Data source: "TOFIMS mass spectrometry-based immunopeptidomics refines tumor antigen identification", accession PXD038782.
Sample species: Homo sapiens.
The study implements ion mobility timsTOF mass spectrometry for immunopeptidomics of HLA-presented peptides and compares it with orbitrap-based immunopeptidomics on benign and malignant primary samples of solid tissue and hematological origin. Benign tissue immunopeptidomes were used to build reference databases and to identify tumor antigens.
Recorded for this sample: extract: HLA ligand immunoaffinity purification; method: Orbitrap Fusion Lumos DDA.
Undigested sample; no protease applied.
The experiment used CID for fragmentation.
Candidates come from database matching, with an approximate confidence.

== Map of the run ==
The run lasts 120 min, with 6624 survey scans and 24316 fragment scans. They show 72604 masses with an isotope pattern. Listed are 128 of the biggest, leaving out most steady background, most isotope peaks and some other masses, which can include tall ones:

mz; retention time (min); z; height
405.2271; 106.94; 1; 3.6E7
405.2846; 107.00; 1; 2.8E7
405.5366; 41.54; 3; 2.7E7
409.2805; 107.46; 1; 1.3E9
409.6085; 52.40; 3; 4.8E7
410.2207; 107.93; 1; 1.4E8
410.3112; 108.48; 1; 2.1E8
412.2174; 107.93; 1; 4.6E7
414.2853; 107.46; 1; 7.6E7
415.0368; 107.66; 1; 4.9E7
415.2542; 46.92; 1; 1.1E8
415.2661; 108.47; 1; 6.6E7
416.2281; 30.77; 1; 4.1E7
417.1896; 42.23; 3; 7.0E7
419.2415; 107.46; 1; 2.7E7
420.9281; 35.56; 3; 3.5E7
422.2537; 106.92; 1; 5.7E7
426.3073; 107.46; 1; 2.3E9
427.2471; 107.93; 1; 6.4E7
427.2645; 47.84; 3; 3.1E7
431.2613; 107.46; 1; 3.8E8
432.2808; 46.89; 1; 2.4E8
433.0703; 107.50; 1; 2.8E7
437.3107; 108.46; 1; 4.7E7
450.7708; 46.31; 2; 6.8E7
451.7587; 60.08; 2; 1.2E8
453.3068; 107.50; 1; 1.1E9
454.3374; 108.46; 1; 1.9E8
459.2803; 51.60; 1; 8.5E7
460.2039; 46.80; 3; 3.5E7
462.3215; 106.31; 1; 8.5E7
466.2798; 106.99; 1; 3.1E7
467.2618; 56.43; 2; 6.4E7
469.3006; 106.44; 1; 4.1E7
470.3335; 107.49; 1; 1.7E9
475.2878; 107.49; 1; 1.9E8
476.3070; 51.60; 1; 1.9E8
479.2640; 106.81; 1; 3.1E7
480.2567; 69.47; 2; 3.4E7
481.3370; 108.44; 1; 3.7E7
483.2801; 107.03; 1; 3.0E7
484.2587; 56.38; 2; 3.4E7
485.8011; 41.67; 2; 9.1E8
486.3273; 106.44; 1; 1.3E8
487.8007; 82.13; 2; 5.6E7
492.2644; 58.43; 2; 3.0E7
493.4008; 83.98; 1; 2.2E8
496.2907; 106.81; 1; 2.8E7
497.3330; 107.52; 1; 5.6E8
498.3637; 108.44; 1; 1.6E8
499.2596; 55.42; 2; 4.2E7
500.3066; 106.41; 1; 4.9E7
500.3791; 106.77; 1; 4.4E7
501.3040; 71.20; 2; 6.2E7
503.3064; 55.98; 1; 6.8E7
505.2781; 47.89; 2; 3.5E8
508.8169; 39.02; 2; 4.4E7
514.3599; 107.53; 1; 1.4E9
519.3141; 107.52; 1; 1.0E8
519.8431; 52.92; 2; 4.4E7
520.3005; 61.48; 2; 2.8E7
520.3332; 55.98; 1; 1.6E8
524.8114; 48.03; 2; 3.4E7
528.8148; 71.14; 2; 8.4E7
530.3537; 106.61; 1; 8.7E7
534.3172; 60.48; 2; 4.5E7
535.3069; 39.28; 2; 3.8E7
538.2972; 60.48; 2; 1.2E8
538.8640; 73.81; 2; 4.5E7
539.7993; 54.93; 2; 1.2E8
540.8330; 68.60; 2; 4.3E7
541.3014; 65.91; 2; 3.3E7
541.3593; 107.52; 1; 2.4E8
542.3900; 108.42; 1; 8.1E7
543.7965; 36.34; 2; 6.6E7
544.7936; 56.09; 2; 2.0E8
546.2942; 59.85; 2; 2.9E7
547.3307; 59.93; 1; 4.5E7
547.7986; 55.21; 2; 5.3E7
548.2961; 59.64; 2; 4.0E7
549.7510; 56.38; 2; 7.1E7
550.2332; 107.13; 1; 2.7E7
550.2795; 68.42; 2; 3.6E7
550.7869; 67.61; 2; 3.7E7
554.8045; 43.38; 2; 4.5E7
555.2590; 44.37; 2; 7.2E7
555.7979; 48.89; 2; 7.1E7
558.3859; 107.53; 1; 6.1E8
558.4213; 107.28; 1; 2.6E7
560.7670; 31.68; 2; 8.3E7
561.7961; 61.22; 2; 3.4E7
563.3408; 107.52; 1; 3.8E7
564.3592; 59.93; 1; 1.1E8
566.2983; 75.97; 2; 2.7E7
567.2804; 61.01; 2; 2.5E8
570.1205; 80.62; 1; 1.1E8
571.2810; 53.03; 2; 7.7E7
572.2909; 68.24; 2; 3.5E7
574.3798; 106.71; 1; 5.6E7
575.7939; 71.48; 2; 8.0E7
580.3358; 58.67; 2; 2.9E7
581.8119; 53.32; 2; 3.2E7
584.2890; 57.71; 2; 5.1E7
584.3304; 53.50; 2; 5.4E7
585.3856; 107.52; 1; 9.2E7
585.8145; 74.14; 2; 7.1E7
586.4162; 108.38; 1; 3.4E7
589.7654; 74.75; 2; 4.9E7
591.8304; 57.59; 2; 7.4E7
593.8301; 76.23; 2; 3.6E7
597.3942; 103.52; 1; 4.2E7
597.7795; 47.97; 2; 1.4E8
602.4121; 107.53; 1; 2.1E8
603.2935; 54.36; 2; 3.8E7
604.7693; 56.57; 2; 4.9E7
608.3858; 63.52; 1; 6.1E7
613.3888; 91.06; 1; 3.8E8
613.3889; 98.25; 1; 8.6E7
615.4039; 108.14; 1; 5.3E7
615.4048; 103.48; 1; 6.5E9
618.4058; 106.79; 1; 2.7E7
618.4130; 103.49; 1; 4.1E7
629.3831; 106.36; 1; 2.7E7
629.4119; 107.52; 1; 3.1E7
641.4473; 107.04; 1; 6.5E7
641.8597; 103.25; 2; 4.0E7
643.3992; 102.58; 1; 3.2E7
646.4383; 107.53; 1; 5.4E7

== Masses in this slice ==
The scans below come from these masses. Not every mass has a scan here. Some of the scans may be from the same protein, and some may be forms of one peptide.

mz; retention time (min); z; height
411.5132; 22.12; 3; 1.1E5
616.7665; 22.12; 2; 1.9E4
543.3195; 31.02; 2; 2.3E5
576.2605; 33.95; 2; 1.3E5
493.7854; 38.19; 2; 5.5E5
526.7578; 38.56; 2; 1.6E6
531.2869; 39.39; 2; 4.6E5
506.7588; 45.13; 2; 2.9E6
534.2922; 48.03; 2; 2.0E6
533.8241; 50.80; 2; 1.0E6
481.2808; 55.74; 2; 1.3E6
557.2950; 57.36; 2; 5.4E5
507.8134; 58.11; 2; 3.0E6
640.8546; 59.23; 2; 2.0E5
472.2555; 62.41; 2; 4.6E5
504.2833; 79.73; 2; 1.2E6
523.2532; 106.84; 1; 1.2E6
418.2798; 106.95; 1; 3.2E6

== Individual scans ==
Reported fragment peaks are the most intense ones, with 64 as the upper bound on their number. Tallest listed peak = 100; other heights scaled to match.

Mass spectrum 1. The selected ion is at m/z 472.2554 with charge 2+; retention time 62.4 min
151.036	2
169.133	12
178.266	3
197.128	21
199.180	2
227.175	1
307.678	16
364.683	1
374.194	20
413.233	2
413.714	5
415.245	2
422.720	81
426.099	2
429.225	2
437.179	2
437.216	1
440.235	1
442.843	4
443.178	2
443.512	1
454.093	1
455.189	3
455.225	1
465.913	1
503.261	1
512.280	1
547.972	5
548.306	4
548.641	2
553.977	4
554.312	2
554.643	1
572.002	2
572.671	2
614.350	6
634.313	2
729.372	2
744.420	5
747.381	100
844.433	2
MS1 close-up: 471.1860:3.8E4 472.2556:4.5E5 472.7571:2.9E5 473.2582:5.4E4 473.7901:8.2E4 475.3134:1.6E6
Candidate sequences:
1. VPPFTFHV - 95%
Source protein: Caveolae-associated protein 1 (CAVIN1, Q6NZI2)
What each peak is:
- a2, 169.133
- b2, 197.128
- y6++, 374.194
- b7++, 413.714
- y7++, 422.720
- y4, 503.261
- y6-H2O, 729.372
- y6, 747.381
- y7, 844.433

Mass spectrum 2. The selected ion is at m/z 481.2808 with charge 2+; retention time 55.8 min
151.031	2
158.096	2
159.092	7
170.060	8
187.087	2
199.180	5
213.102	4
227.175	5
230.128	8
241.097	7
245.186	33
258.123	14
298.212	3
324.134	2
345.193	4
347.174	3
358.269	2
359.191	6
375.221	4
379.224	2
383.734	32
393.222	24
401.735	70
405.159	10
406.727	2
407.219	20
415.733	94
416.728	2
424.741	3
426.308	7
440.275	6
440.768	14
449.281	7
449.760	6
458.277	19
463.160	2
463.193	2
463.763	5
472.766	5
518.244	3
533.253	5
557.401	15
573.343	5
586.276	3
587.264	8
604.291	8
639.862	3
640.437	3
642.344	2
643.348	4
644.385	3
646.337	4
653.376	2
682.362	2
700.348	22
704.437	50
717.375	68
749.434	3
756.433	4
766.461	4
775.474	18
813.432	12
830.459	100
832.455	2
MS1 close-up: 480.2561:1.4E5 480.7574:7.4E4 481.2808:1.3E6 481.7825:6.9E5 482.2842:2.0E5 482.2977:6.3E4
Candidate sequences:
1. WAM[+15.9949]KALLI - 99%
Source protein: Phosphatidylserine synthase 1 (PTDSS1, P48651)
What each peak is:
- W immonium, 159.092
- y2-H2O, 227.175
- a2, 230.128
- y2, 245.186
- b2, 258.123
- int. ALL, 298.212
- int. AM[+15.9949]K, 347.174
- y3, 358.269
- b6++, 359.191
- b3, 405.159
- b7-H2O++, 406.727
- b7-NH3++, 407.219
- b7++, 415.733
- int. KALL, 426.308
- prec-CH4SO++, 449.281
- prec-NH3++, 472.766
- b4, 533.253
- y5, 557.401
- b5-H2O, 586.276
- b5-NH3, 587.264
- b5, 604.291
- y6-CH4SO, 640.437
- b6-CH4SO, 653.376
- b6-NH3, 700.348
- y6, 704.437
- b6, 717.375
- b7-CH4SO, 766.461
- y7, 775.474
- b7-NH3, 813.432
- b7, 830.459

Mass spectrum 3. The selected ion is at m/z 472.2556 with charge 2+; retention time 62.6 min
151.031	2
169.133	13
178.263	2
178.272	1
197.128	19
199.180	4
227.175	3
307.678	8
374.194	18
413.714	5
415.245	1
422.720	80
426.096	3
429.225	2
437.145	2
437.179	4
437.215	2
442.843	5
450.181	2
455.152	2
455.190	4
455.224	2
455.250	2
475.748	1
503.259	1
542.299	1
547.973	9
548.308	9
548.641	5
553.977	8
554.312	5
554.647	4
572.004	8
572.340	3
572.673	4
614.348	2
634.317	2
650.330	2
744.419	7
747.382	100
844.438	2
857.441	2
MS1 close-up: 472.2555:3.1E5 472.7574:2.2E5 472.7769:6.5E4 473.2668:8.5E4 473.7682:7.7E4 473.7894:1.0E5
The same precursor as scan 1 and at about the same time. Recurring here: scan 1's b2, b7++, y4, y6, y6++, y7 and y7++.
Candidate sequences:
1. VPPFTFHV - 99%
Source protein: Caveolae-associated protein 1 (CAVIN1, Q6NZI2)
What each peak is:
- a2, 169.133
- b2, 197.128
- y6++, 374.194
- b7++, 413.714
- y7++, 422.720
- y4, 503.259
- b5, 542.299
- y5, 650.330
- y6, 747.382
- y7, 844.438

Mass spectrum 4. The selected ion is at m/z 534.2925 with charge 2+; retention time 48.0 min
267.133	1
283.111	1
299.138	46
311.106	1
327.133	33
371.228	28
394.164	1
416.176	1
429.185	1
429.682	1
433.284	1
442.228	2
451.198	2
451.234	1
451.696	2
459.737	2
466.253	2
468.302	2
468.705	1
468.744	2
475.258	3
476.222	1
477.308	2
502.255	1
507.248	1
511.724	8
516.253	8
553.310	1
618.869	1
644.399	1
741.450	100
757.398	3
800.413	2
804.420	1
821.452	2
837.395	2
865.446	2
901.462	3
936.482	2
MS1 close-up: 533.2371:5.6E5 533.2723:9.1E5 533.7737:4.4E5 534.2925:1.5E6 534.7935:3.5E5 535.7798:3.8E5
Candidate sequences:
1. YYPAKIEAI - 99%
Source protein: PHD finger protein 20-like protein 1 (PHF20L1, A8MW92)
What each peak is:
- a2, 299.138
- b2, 327.133
- y7++, 371.228
- b8-H2O++, 459.737
- b8++, 468.744
- y6, 644.399
- y7, 741.450
- b7, 865.446
- b8, 936.482

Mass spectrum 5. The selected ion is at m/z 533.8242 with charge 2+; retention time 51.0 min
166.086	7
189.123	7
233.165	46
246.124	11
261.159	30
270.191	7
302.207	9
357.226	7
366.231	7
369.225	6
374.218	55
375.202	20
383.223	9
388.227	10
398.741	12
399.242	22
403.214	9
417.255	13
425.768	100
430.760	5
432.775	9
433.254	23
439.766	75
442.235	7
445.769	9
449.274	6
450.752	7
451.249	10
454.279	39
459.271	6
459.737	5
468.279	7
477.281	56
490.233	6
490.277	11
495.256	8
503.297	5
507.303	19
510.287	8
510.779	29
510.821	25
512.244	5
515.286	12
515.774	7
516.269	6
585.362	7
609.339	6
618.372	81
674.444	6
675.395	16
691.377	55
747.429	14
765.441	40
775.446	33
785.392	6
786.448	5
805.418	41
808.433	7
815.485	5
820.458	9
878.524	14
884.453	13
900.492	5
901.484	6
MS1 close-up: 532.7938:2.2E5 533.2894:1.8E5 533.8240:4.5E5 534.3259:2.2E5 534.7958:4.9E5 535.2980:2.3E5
Candidate sequences:
1. RIYGKFLGL - 99%
Source protein: Serine/threonine-protein phosphatase 2A 56 kDa regulatory subunit gamma isoform (PPP2R5C, Q13362) (or a close relative)
What each peak is:
- y2, 189.123
- b2, 270.191
- y3, 302.207
- b6-H2O++, 374.218
- b6++, 383.223
- b7-H2O++, 430.760
- b3, 433.254
- b7++, 439.766
- y4, 449.274
- b8-H2O++, 459.271
- b8++, 468.279
- b4, 490.277
- b5, 618.372
- b6-H2O, 747.429
- b6, 765.441
- b7, 878.524

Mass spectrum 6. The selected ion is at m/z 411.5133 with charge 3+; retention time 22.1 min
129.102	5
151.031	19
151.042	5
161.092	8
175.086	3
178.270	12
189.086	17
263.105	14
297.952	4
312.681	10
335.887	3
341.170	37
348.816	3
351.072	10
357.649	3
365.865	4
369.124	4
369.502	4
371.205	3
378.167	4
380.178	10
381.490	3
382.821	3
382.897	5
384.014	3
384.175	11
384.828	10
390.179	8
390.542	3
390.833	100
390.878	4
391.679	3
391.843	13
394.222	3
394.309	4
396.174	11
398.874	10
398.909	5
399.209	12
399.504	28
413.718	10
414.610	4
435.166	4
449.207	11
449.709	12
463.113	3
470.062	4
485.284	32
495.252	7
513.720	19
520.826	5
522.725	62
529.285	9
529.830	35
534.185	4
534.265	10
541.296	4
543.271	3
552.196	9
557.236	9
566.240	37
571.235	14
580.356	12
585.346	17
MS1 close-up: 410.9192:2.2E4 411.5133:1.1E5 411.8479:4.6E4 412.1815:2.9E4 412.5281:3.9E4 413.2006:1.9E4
Candidate sequences:
1. TSM[+15.9949]TDFYHSK - 99%
Source protein: Cyclin-dependent kinase inhibitor 1 (CDKN1A, P38936)
What each peak is:
- y1-H2O, 129.102
- a2, 161.092
- b2, 189.086
- y5++, 341.170
- y3, 371.205
- prec-CH4SO+++, 390.179
- y7++, 449.207
- y7++ isotope, 449.709
- y8-H2O++, 513.720
- y8++, 522.725
- b5-H2O, 534.185
- y4, 534.265
- b5, 552.196
- y9-H2O++, 557.236
- y9++, 566.240

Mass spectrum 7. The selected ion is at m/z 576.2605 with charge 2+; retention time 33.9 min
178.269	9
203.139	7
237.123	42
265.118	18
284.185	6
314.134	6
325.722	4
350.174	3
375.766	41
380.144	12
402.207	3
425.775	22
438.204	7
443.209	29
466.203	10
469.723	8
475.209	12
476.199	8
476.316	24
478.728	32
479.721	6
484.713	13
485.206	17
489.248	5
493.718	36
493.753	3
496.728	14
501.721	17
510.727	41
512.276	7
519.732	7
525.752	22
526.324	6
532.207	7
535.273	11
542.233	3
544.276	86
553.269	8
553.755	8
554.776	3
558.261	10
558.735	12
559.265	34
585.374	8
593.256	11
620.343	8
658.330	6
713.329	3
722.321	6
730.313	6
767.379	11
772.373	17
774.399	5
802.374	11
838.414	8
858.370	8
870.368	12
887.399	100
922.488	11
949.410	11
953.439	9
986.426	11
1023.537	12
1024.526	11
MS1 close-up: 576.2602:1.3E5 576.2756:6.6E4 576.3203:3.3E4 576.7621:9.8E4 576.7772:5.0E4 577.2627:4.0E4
Candidate sequences:
1. TYDNVHQQF - 99%
Source protein: Rho GTPase-activating protein 24 (ARHGAP24, Q8N264)
What each peak is:
- a2, 237.123
- b2, 265.118
- b3, 380.144
- int. DNVH, 466.203
- b8-H2O++, 484.713
- b8-NH3++, 485.206
- b8++, 493.718
- y4-NH3, 542.233
- y4, 559.265
- b5, 593.256
- y5, 658.330
- b6, 730.313
- y6, 772.373
- b7, 858.370
- y7-NH3, 870.368
- y7, 887.399
- b8, 986.426

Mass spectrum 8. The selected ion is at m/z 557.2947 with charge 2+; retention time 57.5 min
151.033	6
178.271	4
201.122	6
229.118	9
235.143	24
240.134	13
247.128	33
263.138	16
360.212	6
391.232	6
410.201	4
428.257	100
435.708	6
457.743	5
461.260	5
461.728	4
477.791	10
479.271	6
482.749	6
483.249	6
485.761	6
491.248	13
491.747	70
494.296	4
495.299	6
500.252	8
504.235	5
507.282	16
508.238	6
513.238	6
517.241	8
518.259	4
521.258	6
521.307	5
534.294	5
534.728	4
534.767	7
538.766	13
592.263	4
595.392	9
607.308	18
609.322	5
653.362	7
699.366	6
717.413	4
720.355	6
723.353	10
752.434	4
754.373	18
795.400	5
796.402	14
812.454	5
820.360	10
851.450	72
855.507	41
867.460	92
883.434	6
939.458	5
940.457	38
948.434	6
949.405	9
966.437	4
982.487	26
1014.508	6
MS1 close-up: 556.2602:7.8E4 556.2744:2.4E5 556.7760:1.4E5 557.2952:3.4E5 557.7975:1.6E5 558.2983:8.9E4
Candidate sequences:
1. VYKSEFIDL - 99%
Source protein: DNA-directed RNA polymerase I subunit RPA2 (POLR1B, Q9H9Y6)
What each peak is:
- y2-H2O, 229.118
- a2, 235.143
- y2, 247.128
- b2, 263.138
- y3, 360.212
- b3, 391.232
- b8++, 491.747
- y4, 507.282
- int. YKSE, 508.238
- b5, 607.308
- y6, 723.353
- b6, 754.373
- y7, 851.450
- b7, 867.460
- b8, 982.487
- y8, 1014.508
Likely also present: ATGSWDSFLK [z=2] - y4 494.296, y5 609.322, y6 795.400, y8 939.458

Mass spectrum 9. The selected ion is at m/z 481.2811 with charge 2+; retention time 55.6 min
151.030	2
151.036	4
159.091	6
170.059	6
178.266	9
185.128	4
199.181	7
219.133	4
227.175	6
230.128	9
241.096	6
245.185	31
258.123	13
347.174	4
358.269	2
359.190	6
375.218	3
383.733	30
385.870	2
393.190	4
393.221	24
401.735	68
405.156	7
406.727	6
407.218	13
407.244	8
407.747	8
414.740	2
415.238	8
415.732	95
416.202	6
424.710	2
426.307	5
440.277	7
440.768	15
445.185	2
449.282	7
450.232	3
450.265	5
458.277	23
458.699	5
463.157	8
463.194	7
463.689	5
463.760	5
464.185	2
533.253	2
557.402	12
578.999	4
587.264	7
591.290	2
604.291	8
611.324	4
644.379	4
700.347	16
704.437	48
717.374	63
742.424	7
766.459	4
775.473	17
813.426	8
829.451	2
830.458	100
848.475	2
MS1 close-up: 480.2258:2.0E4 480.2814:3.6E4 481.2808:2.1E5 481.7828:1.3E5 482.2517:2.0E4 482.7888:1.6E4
Same precursor as scan 2 and at about the same time. Recurring here: scan 2's b6++, b7, b7++, y2, y3, y5, y6 and y7.
Candidate sequences:
1. WAM[+15.9949]KALLI - 99%
Source protein: Phosphatidylserine synthase 1 (PTDSS1, P48651)
What each peak is:
- W immonium, 159.091
- int. AL, 185.128
- y2-H2O, 227.175
- a2, 230.128
- y2, 245.185
- b2, 258.123
- int. AM[+15.9949]K, 347.174
- y3, 358.269
- b6++, 359.190
- b3, 405.156
- b7-H2O++, 406.727
- b7-NH3++, 407.218
- b7++, 415.732
- int. KALL, 426.307
- prec-CH4SO++, 449.282
- b4, 533.253
- y5, 557.402
- b5-NH3, 587.264
- b5, 604.291
- b6-NH3, 700.347
- y6, 704.437
- b6, 717.374
- b7-CH4SO, 766.459
- y7, 775.473
- b7-NH3, 813.426
- b7, 830.458

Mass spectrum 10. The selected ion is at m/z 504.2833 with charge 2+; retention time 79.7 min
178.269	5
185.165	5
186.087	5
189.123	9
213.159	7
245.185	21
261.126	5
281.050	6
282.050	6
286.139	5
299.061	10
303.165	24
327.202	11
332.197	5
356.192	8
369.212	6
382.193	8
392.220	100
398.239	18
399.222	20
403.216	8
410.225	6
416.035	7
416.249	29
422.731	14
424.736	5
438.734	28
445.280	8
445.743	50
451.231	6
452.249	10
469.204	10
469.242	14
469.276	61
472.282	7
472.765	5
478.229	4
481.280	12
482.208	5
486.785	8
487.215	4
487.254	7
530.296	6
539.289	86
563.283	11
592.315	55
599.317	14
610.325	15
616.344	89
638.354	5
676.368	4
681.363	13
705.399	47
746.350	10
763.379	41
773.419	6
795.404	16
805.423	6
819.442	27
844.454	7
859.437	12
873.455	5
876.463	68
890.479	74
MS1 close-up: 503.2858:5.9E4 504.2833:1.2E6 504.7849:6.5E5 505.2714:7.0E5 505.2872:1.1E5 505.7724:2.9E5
Candidate sequences:
1. VINAAFM[+15.9949]LL - 99%
Source protein: Phosphatidylinositol-binding clathrin assembly protein (PICALM, Q13492) (or a close relative)
What each peak is:
- a2, 185.165
- int. NA, 186.087
- b2, 213.159
- y2, 245.185
- int. M[+15.9949]L, 261.126
- b3, 327.202
- y3, 392.220
- b4, 398.239
- b5-NH3, 452.249
- b5, 469.276
- prec-CH4SO++, 472.282
- y4, 539.289
- b6-NH3, 599.317
- y5, 610.325
- b6, 616.344
- y6, 681.363
- b7-NH3, 746.350
- b7, 763.379
- y7, 795.404
- b8-NH3, 859.437
- b8, 876.463

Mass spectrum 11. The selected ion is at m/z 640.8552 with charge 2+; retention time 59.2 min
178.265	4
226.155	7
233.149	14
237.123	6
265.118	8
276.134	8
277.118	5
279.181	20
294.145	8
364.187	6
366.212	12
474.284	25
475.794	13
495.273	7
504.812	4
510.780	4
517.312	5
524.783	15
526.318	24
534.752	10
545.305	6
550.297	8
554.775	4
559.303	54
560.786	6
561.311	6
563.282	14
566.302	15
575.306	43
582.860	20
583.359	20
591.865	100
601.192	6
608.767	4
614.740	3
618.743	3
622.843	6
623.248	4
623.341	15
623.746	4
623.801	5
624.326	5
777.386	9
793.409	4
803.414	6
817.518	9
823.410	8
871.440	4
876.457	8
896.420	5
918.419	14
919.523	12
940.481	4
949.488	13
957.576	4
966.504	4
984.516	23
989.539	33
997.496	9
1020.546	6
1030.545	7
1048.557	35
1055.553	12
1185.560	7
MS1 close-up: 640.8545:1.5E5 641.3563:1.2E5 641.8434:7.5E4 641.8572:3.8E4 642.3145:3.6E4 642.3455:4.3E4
Candidate sequences: unidentified

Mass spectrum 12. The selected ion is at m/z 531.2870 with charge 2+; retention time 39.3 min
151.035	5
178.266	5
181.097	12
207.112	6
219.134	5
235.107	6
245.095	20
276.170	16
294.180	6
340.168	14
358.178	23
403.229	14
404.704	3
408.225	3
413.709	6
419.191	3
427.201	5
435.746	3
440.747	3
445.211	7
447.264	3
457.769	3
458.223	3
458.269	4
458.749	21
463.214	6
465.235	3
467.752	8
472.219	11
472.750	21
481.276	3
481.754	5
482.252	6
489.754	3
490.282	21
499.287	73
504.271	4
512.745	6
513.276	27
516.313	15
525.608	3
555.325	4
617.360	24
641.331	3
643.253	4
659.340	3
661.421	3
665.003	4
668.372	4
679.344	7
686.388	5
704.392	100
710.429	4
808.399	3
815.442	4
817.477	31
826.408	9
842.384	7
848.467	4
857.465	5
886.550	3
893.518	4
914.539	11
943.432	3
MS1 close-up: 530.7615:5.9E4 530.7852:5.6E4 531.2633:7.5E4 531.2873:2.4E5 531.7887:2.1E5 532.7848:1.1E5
Candidate sequences:
1. M[+15.9949]PLSTIREV - 99%
Source protein: Cyclin-dependent kinase 6 (CDK6, Q00534)
What each peak is:
- b2-CH4SO, 181.097
- b2, 245.095
- b3-CH4SO, 294.180
- b3-H2O, 340.168
- b3, 358.178
- y3, 403.229
- b7++, 408.225
- b4-H2O, 427.201
- b4, 445.211
- y8++, 457.769
- int. STIR, 458.269
- b8++, 472.750
- y4-NH3, 499.287
- y4, 516.313
- y5, 617.360
- b6-H2O, 641.331
- b6, 659.340
- y6-H2O, 686.388
- y6, 704.392
- b7, 815.442
- y7, 817.477

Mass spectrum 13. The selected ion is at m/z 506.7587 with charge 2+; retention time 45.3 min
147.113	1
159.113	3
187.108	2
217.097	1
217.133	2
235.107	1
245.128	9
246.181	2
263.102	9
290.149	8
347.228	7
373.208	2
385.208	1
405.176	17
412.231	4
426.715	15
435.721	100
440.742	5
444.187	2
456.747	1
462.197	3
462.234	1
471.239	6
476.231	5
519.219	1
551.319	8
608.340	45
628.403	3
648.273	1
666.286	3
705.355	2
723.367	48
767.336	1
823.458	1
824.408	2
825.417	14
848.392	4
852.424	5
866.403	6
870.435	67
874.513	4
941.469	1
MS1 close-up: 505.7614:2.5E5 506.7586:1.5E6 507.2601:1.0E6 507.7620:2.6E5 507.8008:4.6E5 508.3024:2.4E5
Candidate sequences:
1. AAFDGGFTVK - 99%
Source protein: Lon protease homolog 2, peroxisomal (LONP2, Q86WA8)
What each peak is:
- y1, 147.113
- int. FD-CO, 235.107
- y2, 246.181
- int. FD, 263.102
- b3, 290.149
- y3, 347.228
- b4, 405.176
- y8-H2O++, 426.715
- y8++, 435.721
- b5-H2O, 444.187
- b5, 462.197
- y9-H2O++, 462.234
- y9++, 471.239
- b6, 519.219
- y5, 551.319
- y6, 608.340
- b7-H2O, 648.273
- b7, 666.286
- y7-H2O, 705.355
- y7, 723.367
- b8, 767.336
- b9-H2O, 848.392
- y8-H2O, 852.424
- b9, 866.403
- y8, 870.435
- y9, 941.469

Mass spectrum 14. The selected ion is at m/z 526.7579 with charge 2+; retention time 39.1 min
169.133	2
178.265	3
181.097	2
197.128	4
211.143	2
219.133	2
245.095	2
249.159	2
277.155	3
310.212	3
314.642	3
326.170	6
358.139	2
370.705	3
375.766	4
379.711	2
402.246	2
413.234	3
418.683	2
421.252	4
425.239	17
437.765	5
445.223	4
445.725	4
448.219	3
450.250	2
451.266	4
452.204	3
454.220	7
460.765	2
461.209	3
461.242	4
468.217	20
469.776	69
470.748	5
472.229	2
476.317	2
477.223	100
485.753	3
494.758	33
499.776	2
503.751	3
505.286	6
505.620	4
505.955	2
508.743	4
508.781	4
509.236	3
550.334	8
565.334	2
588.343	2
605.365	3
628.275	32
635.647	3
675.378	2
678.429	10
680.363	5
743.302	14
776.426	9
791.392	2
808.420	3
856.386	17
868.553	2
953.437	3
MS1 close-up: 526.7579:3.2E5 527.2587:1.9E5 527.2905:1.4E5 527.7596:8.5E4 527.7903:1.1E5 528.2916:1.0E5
Candidate sequences:
1. M[+15.9949]PQDFKASL - 90%
Source protein: Solute carrier organic anion transporter family member 2B1 (SLCO2B1, O94956)
What each peak is:
- b2-CH4SO, 181.097
- y2, 219.133
- b2, 245.095
- b8-H2O++, 452.204
- b8++, 461.209
- prec-CH4SO++, 494.758
- y5, 565.334
- y6, 680.363
- y7-NH3, 791.392
- y7, 808.420
Likely also present: VPLDPM[+15.9949]EHV [z=2] - b2 197.128, b3 310.212, b4 425.239, y5 628.275, y6 743.302, y7 856.386, y8 953.437

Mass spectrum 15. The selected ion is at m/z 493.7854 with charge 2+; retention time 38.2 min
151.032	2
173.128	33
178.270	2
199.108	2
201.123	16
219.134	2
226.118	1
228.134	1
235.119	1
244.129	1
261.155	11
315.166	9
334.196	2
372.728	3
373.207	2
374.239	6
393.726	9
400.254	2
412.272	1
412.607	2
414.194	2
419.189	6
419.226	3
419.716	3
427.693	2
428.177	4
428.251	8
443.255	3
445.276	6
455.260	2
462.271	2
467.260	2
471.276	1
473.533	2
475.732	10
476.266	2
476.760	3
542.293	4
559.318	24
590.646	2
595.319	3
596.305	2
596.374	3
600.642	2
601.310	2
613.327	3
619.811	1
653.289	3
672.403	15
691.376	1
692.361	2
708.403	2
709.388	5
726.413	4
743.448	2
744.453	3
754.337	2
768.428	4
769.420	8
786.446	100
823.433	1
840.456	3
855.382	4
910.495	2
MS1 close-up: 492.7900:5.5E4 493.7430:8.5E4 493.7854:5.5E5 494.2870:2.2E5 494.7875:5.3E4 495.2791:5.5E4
Candidate sequences:
1. SINLNAINK - 99%
Source protein: Fructose-bisphosphate aldolase A (ALDOA, P04075)
What each peak is:
- a2, 173.128
- b2, 201.123
- int. IN, 228.134
- y2-NH3, 244.129
- y2, 261.155
- b3, 315.166
- y3, 374.239
- y7++, 393.726
- a4, 400.254
- b4, 428.251
- y4, 445.276
- int. INLN, 455.260
- b5, 542.293
- y5, 559.318
- b6-H2O, 595.319
- b6-NH3, 596.305
- b6, 613.327
- y6, 672.403
- b7-H2O, 708.403
- b7-NH3, 709.388
- b7, 726.413
- y7-NH3, 769.420
- y7, 786.446
- b8-NH3, 823.433
- b8, 840.456
Likely also present: DPSQPQTTI [z=2] - y3 334.196, b4 428.177, b6 653.289, b7 754.337, b8 855.382

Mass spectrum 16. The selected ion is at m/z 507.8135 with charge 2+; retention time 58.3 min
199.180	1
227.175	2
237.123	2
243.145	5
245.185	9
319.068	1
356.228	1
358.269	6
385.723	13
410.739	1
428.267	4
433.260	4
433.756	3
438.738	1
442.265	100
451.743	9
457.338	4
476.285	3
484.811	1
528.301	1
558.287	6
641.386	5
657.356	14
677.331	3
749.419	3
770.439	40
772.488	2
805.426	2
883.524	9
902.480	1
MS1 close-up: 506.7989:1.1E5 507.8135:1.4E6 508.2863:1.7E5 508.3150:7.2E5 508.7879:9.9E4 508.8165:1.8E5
Candidate sequences:
1. NKTDVVLIL - 99%
Source protein: Death-associated protein kinase 3 (DAPK3, O43293)
What each peak is:
- y2-H2O, 227.175
- b2, 243.145
- y2, 245.185
- y3, 358.269
- b7++, 385.723
- b8-H2O++, 433.260
- b8-NH3++, 433.756
- b8++, 442.265
- y4, 457.338
- b5, 558.287
- b6, 657.356
- b7, 770.439
- b8, 883.524

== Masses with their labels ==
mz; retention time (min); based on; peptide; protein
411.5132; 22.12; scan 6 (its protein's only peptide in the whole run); TSM[+15.9949]TDFYHSK; CDKN1A (rests on one peptide)
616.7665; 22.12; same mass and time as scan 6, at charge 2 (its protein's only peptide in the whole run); TSM[+15.9949]TDFYHSK; CDKN1A (rests on one peptide)
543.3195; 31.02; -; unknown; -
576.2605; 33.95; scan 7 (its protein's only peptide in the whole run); TYDNVHQQF; ARHGAP24 (rests on one peptide)
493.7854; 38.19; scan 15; SINLNAINK; ALDOA
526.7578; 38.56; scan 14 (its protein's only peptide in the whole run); M[+15.9949]PQDFKASL; SLCO2B1 (rests on one peptide)
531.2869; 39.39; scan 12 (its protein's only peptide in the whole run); M[+15.9949]PLSTIREV; CDK6 (rests on one peptide)
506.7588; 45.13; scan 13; AAFDGGFTVK; LONP2
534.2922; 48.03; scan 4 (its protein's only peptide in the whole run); YYPAKIEAI; PHF20L1 (rests on one peptide)
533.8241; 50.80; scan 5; RIYGKFLGL; PPP2R5C (or a close relative)
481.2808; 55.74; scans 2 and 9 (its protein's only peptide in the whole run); WAM[+15.9949]KALLI; PTDSS1 (rests on one peptide)
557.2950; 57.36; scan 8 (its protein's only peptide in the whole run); VYKSEFIDL; POLR1B (rests on one peptide)
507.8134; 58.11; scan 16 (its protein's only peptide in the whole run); NKTDVVLIL; DAPK3 (rests on one peptide)
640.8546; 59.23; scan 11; unknown; -
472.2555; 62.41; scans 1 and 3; VPPFTFHV; CAVIN1
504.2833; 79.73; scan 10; VINAAFM[+15.9949]LL; PICALM (or a close relative)
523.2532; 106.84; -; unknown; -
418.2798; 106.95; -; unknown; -